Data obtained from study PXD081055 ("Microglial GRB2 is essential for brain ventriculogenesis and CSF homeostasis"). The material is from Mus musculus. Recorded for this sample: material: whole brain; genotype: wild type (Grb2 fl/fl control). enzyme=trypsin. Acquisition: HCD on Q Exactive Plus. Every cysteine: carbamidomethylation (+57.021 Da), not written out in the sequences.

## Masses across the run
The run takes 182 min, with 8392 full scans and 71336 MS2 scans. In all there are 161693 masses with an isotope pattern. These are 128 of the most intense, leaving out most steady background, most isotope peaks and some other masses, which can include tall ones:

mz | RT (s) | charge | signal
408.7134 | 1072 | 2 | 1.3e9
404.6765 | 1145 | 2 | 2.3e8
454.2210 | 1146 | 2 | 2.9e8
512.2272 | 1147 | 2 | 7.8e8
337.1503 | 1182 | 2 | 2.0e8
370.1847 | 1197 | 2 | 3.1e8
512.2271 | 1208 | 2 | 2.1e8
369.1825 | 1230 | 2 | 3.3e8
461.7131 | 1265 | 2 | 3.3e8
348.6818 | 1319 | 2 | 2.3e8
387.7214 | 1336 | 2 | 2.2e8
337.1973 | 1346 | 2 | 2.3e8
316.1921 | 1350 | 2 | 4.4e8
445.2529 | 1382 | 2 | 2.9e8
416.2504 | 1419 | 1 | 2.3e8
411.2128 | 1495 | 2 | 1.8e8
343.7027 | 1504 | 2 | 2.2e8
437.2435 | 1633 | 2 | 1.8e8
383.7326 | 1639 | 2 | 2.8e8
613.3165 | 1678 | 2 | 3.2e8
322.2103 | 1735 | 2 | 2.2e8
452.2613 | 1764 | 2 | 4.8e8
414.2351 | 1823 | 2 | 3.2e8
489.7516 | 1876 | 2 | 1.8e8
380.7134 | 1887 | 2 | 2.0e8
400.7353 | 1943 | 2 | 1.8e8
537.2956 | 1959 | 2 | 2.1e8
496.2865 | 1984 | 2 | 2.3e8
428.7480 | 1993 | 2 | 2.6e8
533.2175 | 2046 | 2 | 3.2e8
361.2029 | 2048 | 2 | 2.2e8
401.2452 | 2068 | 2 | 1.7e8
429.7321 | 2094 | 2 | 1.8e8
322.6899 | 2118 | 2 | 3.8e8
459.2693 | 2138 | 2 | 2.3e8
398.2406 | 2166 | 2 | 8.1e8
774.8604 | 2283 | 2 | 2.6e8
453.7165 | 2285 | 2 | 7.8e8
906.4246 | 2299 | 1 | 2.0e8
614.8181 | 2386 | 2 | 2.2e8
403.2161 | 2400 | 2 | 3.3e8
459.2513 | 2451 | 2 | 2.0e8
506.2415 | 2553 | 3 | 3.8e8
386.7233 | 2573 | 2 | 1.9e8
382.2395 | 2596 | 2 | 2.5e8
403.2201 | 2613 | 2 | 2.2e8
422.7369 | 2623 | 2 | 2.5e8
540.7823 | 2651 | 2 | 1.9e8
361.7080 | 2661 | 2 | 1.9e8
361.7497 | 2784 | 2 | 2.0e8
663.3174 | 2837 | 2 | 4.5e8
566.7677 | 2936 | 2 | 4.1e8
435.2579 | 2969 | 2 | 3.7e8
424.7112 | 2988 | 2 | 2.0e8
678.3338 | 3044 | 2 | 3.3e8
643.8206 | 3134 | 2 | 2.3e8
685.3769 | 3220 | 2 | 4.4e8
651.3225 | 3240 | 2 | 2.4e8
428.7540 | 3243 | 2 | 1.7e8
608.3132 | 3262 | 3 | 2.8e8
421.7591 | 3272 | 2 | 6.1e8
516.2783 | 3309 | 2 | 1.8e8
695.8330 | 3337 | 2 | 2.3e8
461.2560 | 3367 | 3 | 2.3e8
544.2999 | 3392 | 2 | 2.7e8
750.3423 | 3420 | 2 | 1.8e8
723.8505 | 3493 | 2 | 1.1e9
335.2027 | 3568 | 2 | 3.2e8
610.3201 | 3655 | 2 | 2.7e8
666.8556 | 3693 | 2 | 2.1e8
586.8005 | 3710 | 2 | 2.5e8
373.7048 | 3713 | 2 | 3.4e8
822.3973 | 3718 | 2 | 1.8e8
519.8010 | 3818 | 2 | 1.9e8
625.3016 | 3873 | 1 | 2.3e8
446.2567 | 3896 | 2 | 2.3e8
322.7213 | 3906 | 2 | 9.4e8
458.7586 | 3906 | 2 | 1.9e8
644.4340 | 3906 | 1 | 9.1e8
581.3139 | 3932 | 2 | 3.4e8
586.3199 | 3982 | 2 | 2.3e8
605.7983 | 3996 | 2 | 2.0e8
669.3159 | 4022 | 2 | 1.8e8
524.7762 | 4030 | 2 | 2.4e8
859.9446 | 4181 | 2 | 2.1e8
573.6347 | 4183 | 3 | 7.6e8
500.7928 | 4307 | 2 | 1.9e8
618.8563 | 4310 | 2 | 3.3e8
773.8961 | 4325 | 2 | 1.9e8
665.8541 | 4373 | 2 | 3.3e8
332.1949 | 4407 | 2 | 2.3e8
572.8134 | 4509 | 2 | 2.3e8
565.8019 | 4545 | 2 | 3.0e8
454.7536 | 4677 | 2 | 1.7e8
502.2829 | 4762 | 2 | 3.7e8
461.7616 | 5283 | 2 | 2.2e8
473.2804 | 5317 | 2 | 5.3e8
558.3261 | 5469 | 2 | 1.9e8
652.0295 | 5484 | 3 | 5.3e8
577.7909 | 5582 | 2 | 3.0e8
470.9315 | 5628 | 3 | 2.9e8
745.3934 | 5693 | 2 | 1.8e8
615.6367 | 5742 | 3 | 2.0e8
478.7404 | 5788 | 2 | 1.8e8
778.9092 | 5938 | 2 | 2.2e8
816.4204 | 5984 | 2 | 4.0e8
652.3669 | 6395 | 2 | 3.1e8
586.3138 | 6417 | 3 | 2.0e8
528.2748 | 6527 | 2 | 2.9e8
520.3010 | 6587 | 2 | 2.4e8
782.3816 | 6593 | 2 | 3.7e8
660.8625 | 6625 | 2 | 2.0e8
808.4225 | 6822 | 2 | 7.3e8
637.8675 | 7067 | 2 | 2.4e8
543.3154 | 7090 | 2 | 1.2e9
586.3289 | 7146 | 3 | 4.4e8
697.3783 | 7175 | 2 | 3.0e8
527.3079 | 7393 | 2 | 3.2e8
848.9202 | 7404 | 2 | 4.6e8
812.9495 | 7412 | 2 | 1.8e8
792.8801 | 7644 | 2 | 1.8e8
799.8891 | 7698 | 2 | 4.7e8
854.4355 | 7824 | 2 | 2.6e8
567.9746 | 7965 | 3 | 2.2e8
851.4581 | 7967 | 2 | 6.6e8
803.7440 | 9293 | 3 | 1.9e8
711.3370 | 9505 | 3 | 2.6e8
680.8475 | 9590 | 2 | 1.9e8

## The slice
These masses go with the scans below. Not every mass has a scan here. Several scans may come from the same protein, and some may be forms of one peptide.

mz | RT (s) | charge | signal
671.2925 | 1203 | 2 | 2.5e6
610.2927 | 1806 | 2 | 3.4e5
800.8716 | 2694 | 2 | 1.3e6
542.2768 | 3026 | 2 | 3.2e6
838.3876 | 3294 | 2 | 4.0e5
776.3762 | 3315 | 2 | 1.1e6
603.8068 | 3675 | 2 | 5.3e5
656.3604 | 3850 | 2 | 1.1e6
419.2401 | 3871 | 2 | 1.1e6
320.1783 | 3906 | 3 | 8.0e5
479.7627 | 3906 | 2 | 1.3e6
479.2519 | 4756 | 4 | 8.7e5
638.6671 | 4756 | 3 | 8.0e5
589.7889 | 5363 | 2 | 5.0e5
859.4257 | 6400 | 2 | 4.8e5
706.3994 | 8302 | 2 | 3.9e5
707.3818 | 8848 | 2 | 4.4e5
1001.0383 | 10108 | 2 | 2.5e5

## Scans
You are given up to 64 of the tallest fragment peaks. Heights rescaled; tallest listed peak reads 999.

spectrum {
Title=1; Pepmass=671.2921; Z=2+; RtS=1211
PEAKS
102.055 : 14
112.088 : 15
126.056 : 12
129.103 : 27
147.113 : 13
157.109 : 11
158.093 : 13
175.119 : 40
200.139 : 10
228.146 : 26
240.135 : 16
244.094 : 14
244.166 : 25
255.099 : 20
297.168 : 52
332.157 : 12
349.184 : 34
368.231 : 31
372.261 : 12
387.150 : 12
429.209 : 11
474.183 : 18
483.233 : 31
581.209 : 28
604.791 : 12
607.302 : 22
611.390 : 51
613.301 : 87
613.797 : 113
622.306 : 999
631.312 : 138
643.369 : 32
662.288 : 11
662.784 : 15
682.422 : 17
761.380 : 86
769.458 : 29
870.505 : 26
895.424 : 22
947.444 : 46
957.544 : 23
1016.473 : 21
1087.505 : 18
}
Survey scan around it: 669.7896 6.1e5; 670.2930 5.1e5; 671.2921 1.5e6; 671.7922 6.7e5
Interpreted peaks:
ion	m/z
y1 +R	175.119
y3 +SS	349.184
y7	761.380
y9 +GE	947.444
b2 +RA	228.146
b5 +S(+79.97)GE	581.209
y1-H2O	157.109
y1-NH3	158.093
y3-NH3	332.157
y10-H3PO4	1016.473
y11-H3PO4	1087.505
b3-H3PO4	297.168
b5-H3PO4	483.233
b9-H3PO4	895.424
precursor-H3PO4²⁺	622.306
precursor-H2O²⁺	662.288
precursor-NH3²⁺	662.784
imm. E	102.055
imm. R-NH3	112.088
Peptide call: RAS(+79.97)GEPSVESSR - confident
From: Dihydropyrimidinase-related protein 2 (Dpysl2, A0AAQ4VMY7)

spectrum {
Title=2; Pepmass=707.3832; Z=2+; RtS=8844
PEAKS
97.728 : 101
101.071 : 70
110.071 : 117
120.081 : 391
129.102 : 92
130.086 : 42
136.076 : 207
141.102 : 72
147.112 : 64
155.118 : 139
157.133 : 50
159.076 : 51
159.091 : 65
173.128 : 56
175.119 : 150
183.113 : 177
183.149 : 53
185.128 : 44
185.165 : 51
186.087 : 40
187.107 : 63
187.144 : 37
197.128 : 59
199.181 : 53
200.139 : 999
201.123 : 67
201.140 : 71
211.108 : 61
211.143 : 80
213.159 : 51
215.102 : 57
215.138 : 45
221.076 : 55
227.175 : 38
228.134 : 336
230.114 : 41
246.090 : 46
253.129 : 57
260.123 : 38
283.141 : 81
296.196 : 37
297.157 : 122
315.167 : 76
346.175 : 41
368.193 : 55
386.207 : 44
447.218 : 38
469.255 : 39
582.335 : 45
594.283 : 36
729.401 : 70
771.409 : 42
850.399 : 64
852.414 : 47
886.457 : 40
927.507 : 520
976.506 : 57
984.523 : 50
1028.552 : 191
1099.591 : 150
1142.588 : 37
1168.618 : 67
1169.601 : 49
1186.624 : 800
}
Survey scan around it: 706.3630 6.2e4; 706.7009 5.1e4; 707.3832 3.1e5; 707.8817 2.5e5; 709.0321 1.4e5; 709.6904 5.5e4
Interpreted peaks:
ion	m/z
y1 +R	175.119
y3 +FF	469.255
y4 +L	582.335
y5 +F	729.401
y7 +PT	927.507
y8 +T	1028.552
y9 +A	1099.591
y10 +S	1186.624
b2 +NI	228.134
b3 +S	315.167
b4 +A	386.207
y10-H2O	1168.618
y10-NH3	1169.601
b2-NH3	211.108
b3-H2O	297.157
b4-H2O	368.193
a2	200.139
internal-SA	159.076
internal-IS-CO	173.128
internal-IS-H2O	183.113
internal-IS	201.123
internal-SAT	260.123
internal-PTF	346.175
imm. F	120.081
Peptide call: NISATPTFLFFR - confident
From: Thioredoxin-like protein 1 (Txnl1, Q8CDN6)

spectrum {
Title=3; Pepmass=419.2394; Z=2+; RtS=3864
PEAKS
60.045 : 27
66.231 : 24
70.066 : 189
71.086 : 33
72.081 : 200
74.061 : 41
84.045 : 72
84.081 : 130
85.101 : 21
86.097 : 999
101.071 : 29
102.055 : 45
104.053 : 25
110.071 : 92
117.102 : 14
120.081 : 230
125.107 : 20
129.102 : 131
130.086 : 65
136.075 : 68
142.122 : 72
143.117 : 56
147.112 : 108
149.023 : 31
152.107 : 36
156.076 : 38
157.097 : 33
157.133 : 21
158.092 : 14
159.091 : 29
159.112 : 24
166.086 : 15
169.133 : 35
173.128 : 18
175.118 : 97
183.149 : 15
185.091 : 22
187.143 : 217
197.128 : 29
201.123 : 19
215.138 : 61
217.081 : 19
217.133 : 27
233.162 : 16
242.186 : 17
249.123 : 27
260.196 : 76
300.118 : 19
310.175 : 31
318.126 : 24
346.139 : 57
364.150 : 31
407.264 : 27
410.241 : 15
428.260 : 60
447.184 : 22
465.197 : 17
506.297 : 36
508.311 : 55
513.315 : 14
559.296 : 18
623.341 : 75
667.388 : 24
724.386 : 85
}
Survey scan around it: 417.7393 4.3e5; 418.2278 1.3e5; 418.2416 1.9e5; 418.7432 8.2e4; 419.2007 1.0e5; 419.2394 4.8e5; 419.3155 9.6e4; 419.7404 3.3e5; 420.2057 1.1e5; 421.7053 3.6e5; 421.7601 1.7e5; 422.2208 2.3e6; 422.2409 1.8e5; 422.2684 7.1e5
Interpreted peaks:
ion	m/z
y1 +K	147.112
y2 +L	260.196
y3 +F	407.264
y4 +T	508.311
y5 +D	623.341
y6 +T	724.386
b2 +LT	215.138
y1-H2O	129.102
y1-NH3	130.086
y2-H2O	242.186
b2-H2O	197.128
a2	187.143
internal-TD	217.081
internal-TF	249.123
internal-DTF-H2O	346.139
internal-DTF	364.150
internal-TDTF	465.197
imm. T	74.061
imm. K-NH3	84.081
imm. L/I	86.097
imm. F	120.081
Peptide call: LTDTFLK - confident
From: Trafficking protein particle complex subunit 13 (Trappc13, Q3TIR1)

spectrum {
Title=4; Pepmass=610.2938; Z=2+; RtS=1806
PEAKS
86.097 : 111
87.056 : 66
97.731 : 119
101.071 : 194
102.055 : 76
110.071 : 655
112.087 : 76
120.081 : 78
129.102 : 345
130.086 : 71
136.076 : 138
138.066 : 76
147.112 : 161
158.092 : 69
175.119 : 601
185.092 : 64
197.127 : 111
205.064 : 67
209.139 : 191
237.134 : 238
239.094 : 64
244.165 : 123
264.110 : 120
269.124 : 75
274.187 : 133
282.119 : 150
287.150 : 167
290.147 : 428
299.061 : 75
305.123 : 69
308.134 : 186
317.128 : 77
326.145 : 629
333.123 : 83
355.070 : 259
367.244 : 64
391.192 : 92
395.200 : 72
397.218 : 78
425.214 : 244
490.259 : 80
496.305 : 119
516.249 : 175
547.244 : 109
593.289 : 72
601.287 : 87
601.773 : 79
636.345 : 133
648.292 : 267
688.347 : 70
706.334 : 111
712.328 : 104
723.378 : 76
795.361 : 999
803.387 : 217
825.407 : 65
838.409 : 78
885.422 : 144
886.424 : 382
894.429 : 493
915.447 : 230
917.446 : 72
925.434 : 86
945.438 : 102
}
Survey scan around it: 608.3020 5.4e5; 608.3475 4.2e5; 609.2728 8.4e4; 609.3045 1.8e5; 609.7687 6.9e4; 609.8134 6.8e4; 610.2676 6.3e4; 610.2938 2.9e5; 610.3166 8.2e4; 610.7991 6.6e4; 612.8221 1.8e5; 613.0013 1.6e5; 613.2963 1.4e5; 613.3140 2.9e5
Interpreted peaks:
ion	m/z
y1 +R	175.119
y2 +D	290.147
y5 +AAD	547.244
y6 +T	648.292
y7 +F	795.361
y8 +V	894.429
y9²⁺ +H	516.249
b3 +STH	326.145
b4 +V	425.214
y1-NH3	158.092
b3-H2O	308.134
a4	397.218
precursor-H2O²⁺	601.287
precursor-NH3²⁺	601.773
internal-HV-CO	209.139
internal-HV	237.134
imm. H	110.071
imm. R-NH3	112.087
imm. F	120.081
Peptide call: STHVFTAADDR - fairly confident
From: Kinesin-like protein KIF21A (Kif21a, Q9QXL2)

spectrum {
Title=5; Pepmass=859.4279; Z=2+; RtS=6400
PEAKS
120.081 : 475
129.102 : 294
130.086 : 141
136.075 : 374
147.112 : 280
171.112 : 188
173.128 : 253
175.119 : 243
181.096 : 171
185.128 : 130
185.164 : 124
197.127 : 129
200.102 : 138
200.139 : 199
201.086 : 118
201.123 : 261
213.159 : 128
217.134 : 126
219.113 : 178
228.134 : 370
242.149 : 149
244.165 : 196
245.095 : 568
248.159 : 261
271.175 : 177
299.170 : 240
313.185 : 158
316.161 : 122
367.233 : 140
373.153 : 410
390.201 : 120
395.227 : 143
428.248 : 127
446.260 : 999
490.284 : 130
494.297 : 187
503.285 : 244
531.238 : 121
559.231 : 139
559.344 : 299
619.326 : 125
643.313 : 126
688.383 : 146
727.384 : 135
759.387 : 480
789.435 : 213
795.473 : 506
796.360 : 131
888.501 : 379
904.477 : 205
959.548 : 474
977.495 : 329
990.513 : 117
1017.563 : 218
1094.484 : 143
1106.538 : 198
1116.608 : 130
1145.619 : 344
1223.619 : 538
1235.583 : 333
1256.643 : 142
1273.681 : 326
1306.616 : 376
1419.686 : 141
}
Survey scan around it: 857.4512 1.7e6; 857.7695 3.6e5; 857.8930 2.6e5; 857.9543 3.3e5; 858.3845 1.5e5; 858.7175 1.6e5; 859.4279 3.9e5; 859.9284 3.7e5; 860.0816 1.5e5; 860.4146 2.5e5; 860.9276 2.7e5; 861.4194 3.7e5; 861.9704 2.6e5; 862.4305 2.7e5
Interpreted peaks:
ion	m/z
y1 +K	147.112
y2 +T	248.159
y4 +PT	446.260
y5 +L	559.344
y6 +E	688.383
y8 +SL	888.501
y9 +A	959.548
y10 +W	1145.619
y11 +Q	1273.681
y13²⁺ +PM(+15.99)	759.387
b2 +AE	201.086
y1-H2O	129.102
y1-NH3	130.086
y4-H2O	428.248
y11-NH3	1256.643
y13-CH4SO²⁺	727.384
internal-PM(+15.99)Q	373.153
internal-PM(+15.99)QW	559.231
Peptide call: AEPM(+15.99)QWASLELPTTK - confident
From: Cysteine and histidine-rich domain-containing protein 1 (Chordc1, Q9D1P4)

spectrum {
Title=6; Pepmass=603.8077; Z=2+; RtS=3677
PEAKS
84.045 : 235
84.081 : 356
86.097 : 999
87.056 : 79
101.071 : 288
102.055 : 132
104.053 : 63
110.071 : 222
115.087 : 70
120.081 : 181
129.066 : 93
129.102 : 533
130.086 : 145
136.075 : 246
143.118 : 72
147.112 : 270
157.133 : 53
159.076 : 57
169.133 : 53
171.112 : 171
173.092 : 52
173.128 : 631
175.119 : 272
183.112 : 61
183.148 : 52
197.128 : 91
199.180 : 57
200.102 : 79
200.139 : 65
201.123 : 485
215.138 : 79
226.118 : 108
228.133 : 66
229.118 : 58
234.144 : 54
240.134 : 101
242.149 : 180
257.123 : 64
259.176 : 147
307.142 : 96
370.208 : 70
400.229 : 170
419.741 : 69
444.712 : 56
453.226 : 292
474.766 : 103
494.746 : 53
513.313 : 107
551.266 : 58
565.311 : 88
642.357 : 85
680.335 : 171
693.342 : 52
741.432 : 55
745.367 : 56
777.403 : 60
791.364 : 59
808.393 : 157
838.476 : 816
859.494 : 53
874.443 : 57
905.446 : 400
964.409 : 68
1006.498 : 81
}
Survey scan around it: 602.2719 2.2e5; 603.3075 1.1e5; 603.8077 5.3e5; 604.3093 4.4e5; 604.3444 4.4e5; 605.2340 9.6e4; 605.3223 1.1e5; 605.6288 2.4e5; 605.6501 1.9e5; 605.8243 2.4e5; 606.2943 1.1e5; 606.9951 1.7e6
Interpreted peaks:
ion	m/z
y1 +R	175.119
y4 +YNL	565.311
y5 +D	680.335
y6 +Q	808.393
y7 +P	905.446
y7²⁺	453.226
y8 +T	1006.498
b2 +SL	201.123
y6-NH3	791.364
y7-NH3²⁺	444.712
y8-H2O²⁺	494.746
b2-H2O	183.112
a2	173.128
imm. Q-NH3	84.045
imm. L/I	86.097
imm. N	87.056
imm. Q	101.071
imm. Y	136.075
Peptide call: SLTPQDYNLR - confident
From: Protein PRRC1 (Prrc1, Q3UPH1)

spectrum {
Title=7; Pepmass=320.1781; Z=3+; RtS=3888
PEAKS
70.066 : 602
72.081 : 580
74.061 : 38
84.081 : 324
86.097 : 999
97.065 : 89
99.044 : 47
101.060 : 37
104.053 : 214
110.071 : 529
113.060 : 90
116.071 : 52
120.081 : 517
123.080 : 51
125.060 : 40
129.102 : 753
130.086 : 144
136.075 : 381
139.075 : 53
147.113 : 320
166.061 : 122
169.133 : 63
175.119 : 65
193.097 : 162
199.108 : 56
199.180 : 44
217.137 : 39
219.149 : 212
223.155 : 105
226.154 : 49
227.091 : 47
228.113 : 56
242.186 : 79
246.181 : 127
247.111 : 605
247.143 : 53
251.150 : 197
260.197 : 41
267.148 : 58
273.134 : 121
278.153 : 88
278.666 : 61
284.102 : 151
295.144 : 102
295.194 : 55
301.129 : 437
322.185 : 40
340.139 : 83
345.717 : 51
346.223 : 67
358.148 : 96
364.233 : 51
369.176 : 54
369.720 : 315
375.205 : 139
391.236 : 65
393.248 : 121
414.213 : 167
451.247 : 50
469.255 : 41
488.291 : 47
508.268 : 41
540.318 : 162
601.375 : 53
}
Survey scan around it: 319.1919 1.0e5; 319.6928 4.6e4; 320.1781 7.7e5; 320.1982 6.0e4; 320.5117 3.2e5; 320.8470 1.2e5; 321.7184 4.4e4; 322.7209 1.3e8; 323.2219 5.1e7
Interpreted peaks:
ion	m/z
y2 +PM	247.111
y3 +K	375.205
y4 +L	488.291
y5 +L	601.375
y6²⁺ +H	369.720
y7²⁺ +Y	451.247
b3 +GYH	358.148
b3-H2O	340.139
a2	193.097
internal-HLL	364.233
internal-YHL	414.213
imm. P	70.066
imm. K-NH3	84.081
imm. L/I	86.097
imm. M	104.053
imm. H	110.071
imm. Y	136.075
Peptide call: GYHLLKPM - confident
From: Synaptic vesicle membrane protein VAT-1 homolog (Vat1, Q62465)

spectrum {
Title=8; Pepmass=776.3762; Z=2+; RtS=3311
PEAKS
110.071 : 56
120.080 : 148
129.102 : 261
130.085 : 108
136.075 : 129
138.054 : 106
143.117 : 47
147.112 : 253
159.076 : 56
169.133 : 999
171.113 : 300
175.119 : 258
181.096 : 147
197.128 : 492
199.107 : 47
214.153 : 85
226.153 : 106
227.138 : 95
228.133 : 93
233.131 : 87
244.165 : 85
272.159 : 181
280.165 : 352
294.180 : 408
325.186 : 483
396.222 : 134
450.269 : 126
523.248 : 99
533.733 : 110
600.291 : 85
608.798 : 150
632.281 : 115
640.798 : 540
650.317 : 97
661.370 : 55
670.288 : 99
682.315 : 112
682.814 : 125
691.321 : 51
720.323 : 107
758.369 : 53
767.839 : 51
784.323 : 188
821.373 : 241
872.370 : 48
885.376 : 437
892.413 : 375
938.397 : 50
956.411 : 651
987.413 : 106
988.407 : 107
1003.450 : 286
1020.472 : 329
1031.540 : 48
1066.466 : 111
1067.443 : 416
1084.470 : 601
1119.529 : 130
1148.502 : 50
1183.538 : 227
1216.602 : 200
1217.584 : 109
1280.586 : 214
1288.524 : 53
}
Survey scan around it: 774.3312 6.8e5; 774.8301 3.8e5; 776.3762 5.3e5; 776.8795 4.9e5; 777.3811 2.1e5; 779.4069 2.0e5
Interpreted peaks:
ion	m/z
y1 +K	147.112
y2 +F	294.180
y4 +ND	523.248
y5 +M(+15.99)	670.288
y6 +N	784.323
y7 +T	885.376
y8 +A	956.411
y9 +Q	1084.470
y10 +V	1183.538
y11 +P	1280.586
y11²⁺	640.798
y12²⁺ +T	691.321
b2 +IG	171.113
b3 +T	272.159
y1-H2O	129.102
y1-NH3	130.085
y7-CH4SO	821.373
y8-CH4SO	892.413
y8-H2O	938.397
y9-CH4SO	1020.472
y9-H2O	1066.466
y9-NH3	1067.443
y9-H2O²⁺	533.733
y11-CH4SO²⁺	608.798
y11-NH3²⁺	632.281
y12-H2O²⁺	682.315
y12-NH3²⁺	682.814
b5-H2O	450.269
a2	143.117
a3	244.165
internal-GT	159.076
internal-PV-CO	169.133
internal-TP-H2O	181.096
internal-PV	197.128
internal-TP	199.107
internal-VQ	228.133
internal-PVQ	325.186
internal-PVQA	396.222
imm. F	120.080
Peptide call: IGTPVQATNM(+15.99)NDFK - confident
From: Thioredoxin-like protein 1 (Txnl1, Q8CDN6)

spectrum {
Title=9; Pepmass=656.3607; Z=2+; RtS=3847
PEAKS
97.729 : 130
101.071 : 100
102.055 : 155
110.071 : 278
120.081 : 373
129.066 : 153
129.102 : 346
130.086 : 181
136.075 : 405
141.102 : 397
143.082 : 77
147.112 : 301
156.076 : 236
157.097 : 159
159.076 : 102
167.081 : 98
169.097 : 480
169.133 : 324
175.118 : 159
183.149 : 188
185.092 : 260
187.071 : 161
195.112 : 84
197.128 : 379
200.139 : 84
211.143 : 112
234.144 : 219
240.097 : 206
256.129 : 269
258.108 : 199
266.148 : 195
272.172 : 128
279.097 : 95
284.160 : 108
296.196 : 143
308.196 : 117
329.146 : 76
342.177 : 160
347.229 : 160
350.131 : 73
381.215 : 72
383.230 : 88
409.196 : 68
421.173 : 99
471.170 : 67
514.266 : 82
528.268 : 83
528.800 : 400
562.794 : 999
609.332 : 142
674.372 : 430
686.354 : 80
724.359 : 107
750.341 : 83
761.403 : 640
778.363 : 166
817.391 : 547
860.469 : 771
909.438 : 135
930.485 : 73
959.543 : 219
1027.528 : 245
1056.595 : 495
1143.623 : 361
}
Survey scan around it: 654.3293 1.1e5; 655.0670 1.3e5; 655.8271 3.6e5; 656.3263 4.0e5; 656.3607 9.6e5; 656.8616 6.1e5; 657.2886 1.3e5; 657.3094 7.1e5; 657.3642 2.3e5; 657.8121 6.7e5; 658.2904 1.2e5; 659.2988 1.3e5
Interpreted peaks:
ion	m/z
y1 +K	147.112
y2 +S	234.144
y3 +L	347.229
y6 +PTE	674.372
y7 +S	761.403
y8 +V	860.469
y9 +V	959.543
y10 +P	1056.595
y10²⁺	528.800
y11 +S	1143.623
b2 +AP	169.097
b3 +S	256.129
y1-H2O	129.102
y1-NH3	130.086
a2	141.102
internal-SPV-H2O	266.148
internal-SPV	284.160
internal-PVV	296.196
internal-PSPV	381.215
internal-SPVV	383.230
internal-PTELS	528.268
imm. E	102.055
Peptide call: APSPVVSPTELSK - confident
From: SH3 and multiple ankyrin repeat domains protein 2 (Shank2, Q80Z38)

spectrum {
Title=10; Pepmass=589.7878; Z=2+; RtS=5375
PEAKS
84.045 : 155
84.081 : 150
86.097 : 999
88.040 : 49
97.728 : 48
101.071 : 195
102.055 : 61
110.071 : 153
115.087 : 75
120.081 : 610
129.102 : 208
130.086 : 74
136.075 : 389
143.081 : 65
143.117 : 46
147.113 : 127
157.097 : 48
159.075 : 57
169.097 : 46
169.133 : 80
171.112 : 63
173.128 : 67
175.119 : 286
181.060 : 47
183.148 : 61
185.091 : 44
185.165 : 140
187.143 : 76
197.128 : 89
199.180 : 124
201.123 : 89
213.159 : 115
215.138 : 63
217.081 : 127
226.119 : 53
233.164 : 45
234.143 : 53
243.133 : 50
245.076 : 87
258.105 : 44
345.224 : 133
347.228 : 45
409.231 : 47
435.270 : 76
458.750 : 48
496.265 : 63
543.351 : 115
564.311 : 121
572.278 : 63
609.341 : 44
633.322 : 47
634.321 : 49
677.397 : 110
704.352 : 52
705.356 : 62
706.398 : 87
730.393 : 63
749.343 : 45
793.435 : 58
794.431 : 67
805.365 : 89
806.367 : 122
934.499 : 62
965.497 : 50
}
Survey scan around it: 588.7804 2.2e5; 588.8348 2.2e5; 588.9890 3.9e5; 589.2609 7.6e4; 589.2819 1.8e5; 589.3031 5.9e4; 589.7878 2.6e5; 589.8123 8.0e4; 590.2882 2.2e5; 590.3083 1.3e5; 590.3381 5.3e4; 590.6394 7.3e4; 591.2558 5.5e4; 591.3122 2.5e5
Interpreted peaks:
ion	m/z
y1 +R	175.119
y3 +FL	435.270
y4 +E	564.311
y5 +I	677.397
y7 +QE	934.499
b2 +DE	245.076
y7-H2O²⁺	458.750
a1	88.040
a2	217.081
imm. E-H2O	84.045
imm. L/I	86.097
imm. Q	101.071
imm. E	102.055
imm. F	120.081
Peptide call: DEQEIEFLR - confident
From: Janus kinase and microtubule-interacting protein 1 (Jakmip1, Q8BVL9)
Likely co-fragmented peptide: SPQVLYSPVSPLSPHR, charge 3, m/z 588.65; its peaks: b2 185.091, y3 409.231, y4 496.265, y5 609.341, y6 706.398, y7 793.435

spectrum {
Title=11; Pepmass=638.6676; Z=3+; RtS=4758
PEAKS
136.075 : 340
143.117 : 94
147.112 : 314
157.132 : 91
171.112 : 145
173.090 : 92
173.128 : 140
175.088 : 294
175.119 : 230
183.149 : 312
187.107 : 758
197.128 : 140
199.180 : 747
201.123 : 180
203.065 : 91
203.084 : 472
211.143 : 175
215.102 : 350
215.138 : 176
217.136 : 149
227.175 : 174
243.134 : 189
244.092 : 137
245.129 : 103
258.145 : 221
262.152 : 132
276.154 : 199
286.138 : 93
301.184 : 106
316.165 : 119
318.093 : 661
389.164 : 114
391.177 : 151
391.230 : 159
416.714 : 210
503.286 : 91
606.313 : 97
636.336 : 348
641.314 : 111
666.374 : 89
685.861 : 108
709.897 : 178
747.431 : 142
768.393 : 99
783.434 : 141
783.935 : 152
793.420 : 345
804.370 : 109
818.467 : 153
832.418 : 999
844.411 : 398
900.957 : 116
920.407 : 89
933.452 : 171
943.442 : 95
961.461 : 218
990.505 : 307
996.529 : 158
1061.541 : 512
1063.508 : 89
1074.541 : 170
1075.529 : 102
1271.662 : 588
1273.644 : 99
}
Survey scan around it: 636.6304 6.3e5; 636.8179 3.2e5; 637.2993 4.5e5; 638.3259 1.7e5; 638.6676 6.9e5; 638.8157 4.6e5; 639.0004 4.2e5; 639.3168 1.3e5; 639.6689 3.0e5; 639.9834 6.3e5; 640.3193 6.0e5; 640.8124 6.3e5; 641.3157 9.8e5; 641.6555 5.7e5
Interpreted peaks:
ion	m/z
y1 +K	147.112
y2 +E	276.154
y3 +D	391.177
y5 +HI	641.314
y8 +KEY	1061.541
y10 +PI	1271.662
y10²⁺	636.336
y11²⁺ +V	685.861
y14²⁺ +SDD	844.411
y15²⁺ +L	900.957
b2 +IL	227.175
b11	1273.644
y2-H2O	258.145
a2	199.180
internal-SDD	318.093
imm. Y	136.075
Peptide call: ILSDDVPIKEYHIDEK - confident
From: UV excision repair protein RAD23 homolog A (Rad23a, P54726)
Likely co-fragmented peptide: AMLEPENTPFK, charge 2, m/z 638.81; its peaks: b2 203.084, y3 391.230, y7 832.418, y8 961.461, y9 1074.541

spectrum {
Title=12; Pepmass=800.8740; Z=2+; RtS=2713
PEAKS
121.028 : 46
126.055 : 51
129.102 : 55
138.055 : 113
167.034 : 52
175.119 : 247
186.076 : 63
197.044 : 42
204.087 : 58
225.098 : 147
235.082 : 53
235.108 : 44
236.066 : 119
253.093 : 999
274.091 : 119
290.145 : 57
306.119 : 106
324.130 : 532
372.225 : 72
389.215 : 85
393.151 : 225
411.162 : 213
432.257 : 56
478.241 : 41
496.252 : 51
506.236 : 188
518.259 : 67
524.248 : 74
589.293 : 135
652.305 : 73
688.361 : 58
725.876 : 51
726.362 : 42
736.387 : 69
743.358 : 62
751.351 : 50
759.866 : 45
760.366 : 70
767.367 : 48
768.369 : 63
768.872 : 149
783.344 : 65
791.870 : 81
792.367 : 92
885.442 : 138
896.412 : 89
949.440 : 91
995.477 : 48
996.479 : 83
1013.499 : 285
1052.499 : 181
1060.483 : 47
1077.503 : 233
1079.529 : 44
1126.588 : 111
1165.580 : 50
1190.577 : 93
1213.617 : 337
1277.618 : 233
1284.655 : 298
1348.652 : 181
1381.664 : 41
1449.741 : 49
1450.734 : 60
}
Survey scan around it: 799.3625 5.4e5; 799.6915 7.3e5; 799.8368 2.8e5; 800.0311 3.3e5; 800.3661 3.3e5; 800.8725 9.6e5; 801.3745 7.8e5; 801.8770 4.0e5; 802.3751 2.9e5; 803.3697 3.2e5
Interpreted peaks:
ion	m/z
y1 +R	175.119
y2 +D	290.145
y3 +V	389.215
y4 +E	518.259
y5 +A	589.293
y6 +V	688.361
y8 +M(+15.99)N	949.440
y9 +Q	1077.503
y10 +I	1190.577
y11 +S	1277.618
y12 +A	1348.652
y13²⁺ +H	743.358
b2 +DH	253.093
b3 +A	324.130
b4 +S	411.162
b5 +I	524.248
b6 +Q	652.305
y8-CH4SO	885.442
y9-CH4SO	1013.499
y10-CH4SO	1126.588
y11-CH4SO	1213.617
y12-CH4SO	1284.655
b2-H2O	235.082
b3-H2O	306.119
b4-H2O	393.151
b5-H2O	506.236
a2	225.098
a5	496.252
precursor-CH4SO²⁺	768.872
precursor-H2O²⁺	791.870
precursor-H2O²⁺ isotope	792.367
Peptide call: DHASIQM(+15.99)NVAEVDR - confident
From: Small ribosomal subunit protein eS21 (Rps21, Q9CQR2)
Likely co-fragmented peptide: AM(+15.99)DTLGVEYGDKER, charge 2, m/z 800.37; its peaks: y3 432.257, y6 767.367, y7 896.412, y8 995.477, y9 1052.499, y10 1165.580, y12 1381.664

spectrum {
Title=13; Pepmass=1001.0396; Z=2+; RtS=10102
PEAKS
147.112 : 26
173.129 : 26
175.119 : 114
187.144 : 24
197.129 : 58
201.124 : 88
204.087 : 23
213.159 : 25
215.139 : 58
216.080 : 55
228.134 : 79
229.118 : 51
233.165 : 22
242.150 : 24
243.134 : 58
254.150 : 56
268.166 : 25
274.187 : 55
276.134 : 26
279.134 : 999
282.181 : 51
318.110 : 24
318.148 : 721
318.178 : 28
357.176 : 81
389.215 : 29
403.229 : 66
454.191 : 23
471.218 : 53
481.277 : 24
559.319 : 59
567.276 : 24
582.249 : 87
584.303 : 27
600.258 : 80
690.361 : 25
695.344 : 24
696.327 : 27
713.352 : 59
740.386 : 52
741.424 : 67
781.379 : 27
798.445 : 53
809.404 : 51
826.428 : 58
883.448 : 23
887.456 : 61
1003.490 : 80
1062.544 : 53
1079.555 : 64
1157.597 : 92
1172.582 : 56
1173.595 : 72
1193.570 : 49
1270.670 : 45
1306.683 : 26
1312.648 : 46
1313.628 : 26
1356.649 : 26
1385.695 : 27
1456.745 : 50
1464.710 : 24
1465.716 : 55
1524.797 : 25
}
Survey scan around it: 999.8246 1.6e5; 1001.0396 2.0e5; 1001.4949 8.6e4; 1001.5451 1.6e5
Interpreted peaks:
ion	m/z
y2 +PY	279.134
b2 +EL	243.134
b3 +N	357.176
b4 +N	471.218
b5 +E	600.258
b6 +I	713.352
b7 +L	826.428
b8 +G	883.448
b10 +PV	1079.555
b12 +VQ	1306.683
b4-NH3	454.191
b5-H2O	582.249
b6-H2O	695.344
b6-NH3	696.327
b7-NH3	809.404
b10-NH3	1062.544
a2	215.139
internal-GPV	254.150
internal-LGP	268.166
internal-FLG	318.178
internal-QFL	389.215
Peptide call: ELNNEILGPVVQFLGVPY - confident
From: Neuroligin-2 (Nlgn2, Q69ZK9)

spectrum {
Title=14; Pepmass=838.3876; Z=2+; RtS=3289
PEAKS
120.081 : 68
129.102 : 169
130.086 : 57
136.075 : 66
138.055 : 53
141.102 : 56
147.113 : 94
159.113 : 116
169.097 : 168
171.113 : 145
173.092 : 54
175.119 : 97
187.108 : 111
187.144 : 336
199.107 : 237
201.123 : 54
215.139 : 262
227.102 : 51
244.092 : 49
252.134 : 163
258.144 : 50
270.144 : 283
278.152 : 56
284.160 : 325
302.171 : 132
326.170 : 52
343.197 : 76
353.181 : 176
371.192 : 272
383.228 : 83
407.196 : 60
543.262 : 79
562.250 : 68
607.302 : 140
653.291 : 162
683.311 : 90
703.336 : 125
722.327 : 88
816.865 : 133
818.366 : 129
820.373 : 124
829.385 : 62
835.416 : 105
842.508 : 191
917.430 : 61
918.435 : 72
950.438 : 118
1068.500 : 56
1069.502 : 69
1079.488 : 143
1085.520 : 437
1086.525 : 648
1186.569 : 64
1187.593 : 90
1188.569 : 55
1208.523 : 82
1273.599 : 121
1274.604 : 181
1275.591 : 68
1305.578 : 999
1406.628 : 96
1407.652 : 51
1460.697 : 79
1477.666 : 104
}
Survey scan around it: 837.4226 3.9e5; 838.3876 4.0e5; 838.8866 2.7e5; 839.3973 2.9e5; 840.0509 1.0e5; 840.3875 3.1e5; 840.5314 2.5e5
Interpreted peaks:
ion	m/z
y1 +R	175.119
y5	607.302
y6 +D	722.327
y7 +L	835.416
y8 +D	950.438
y9 +E	1079.488
y10 +E	1208.523
y11 +P	1305.578
y11²⁺	653.291
y12 +T	1406.628
y13 +A	1477.666
b2 +TP	199.107
b3 +A	270.144
b4 +T	371.192
b3-H2O	252.134
b4-H2O	353.181
a2	171.113
a4	343.197
precursor-H2O²⁺	829.385
Peptide call: TPATPEEDLDETTTR - confident
From: Janus kinase and microtubule-interacting protein 1 (Jakmip1, Q8BVL9)
Likely co-fragmented peptide: TLSVSTPAVDNNEAQK, charge 2, m/z 837.42; its peaks: y1 147.113, b2 215.139, b3 302.171, y6 703.336, y7 818.366, y8 917.430, y10 1085.520, y11 1186.569, y12 1273.599

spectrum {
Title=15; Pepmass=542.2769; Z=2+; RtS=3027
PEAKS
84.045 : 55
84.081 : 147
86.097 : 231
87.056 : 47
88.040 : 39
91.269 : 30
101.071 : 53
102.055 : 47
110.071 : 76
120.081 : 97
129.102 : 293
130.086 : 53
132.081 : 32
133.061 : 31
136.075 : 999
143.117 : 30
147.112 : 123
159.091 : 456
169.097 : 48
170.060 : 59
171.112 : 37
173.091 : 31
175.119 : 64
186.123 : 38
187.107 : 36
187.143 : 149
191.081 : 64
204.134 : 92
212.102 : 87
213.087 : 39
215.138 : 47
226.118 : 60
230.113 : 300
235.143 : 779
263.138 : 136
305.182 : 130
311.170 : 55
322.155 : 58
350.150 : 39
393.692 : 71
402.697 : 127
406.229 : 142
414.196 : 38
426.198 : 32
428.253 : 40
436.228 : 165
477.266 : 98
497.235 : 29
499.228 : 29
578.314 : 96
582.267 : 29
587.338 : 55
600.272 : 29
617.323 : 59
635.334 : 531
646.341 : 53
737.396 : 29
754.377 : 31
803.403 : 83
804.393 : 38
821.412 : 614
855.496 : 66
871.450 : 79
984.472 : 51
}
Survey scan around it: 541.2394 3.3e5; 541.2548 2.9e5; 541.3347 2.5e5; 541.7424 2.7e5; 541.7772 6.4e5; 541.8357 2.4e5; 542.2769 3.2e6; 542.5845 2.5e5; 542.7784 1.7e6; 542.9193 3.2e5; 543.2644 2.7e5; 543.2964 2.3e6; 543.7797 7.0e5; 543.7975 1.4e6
Interpreted peaks:
ion	m/z
y1 +K	147.112
y2 +G	204.134
y3 +T	305.182
y4 +T	406.229
y5 +A	477.266
y6 +T	578.314
y7 +G	635.334
y8 +W	821.412
y9 +Y	984.472
b2 +VY	263.138
y1-H2O	129.102
y1-NH3	130.086
y2-H2O	186.123
y2-NH3	187.107
y7-H2O	617.323
y8-H2O	803.403
y8-NH3	804.393
y8-NH3²⁺	402.697
a2	235.143
internal-TA	173.091
internal-GTA-H2O	212.102
internal-GTA	230.113
internal-YW-CO	322.155
internal-YW	350.150
imm. K-NH3	84.081
imm. Y	136.075
imm. W	159.091
Peptide call: VYWGTATTGK - confident
From: Tyrosine--tRNA ligase, cytoplasmic (Yars1, Q91WQ3)

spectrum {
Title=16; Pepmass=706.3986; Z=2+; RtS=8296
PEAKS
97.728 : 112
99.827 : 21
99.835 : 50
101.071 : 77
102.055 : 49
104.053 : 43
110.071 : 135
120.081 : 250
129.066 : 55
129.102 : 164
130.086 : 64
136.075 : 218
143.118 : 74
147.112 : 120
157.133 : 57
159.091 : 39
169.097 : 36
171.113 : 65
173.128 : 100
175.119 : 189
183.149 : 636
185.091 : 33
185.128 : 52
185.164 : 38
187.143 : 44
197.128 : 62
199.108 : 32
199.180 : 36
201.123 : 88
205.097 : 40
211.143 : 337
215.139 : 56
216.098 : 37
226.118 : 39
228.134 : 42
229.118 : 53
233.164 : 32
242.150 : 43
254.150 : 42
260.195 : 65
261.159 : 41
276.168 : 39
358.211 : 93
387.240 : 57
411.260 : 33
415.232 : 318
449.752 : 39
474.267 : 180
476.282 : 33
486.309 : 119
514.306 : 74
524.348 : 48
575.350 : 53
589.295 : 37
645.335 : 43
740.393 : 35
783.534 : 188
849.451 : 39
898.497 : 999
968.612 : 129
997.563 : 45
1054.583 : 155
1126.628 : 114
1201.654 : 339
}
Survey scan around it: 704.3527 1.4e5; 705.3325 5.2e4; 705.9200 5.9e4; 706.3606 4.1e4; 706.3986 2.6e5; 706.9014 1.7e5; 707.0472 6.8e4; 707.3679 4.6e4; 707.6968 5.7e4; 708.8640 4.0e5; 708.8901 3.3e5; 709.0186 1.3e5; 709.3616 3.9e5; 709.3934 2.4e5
Interpreted peaks:
ion	m/z
y1 +R	175.119
y4 +AVE	474.267
y5 +D	589.295
y8 +PLV	898.497
y8²⁺	449.752
y9 +V	997.563
y10 +G	1054.583
y11 +F	1201.654
b2 +PI	211.143
b3 +F	358.211
b4 +G	415.232
b5 +V	514.306
a2	183.149
a4	387.240
a5	486.309
internal-AV-CO	143.118
internal-AV	171.113
internal-VP	197.128
internal-VE-CO	201.123
internal-FG	205.097
internal-VE	229.118
internal-IF-CO	233.164
internal-GVP	254.150
internal-IF	261.159
imm. E	102.055
imm. F	120.081
Peptide call: PIFGVPLVDAVER - confident
From: RalA-binding protein 1 (Ralbp1, Q62172)

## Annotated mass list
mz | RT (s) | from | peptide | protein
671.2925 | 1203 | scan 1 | RAS(+79.97)GEPSVESSR | Dpysl2
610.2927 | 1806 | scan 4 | STHVFTAADDR | Kif21a
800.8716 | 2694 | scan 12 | DHASIQM(+15.99)NVAEVDR | Rps21
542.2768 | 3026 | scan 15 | VYWGTATTGK | Yars1
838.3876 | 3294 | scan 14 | TPATPEEDLDETTTR | Jakmip1
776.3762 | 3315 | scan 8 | IGTPVQATNM(+15.99)NDFK | Txnl1
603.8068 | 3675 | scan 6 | SLTPQDYNLR | Prrc1
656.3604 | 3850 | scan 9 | APSPVVSPTELSK | Shank2
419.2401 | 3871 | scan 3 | LTDTFLK | Trappc13
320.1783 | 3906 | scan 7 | GYHLLKPM | Vat1
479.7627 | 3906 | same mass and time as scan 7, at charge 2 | GYHLLKPM | Vat1
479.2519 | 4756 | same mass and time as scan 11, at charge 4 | ILSDDVPIKEYHIDEK | Rad23a
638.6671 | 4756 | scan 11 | ILSDDVPIKEYHIDEK | Rad23a
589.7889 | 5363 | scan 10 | DEQEIEFLR | Jakmip1
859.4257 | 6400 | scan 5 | AEPM(+15.99)QWASLELPTTK | Chordc1
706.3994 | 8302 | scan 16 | PIFGVPLVDAVER | Ralbp1
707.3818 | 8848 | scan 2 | NISATPTFLFFR | Txnl1
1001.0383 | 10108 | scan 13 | ELNNEILGPVVQFLGVPY | Nlgn2

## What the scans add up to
- Scans 2 and 8: 2 peptides of Thioredoxin-like protein 1 (Txnl1, Q8CDN6). These scans cover residues 72-83 and 266-279 of its 289 residues.
- Scans 10 and 14: 2 peptides of Janus kinase and microtubule-interacting protein 1 (Jakmip1, Q8BVL9). These scans cover residues 391-399 and 467-481 of its 626 residues.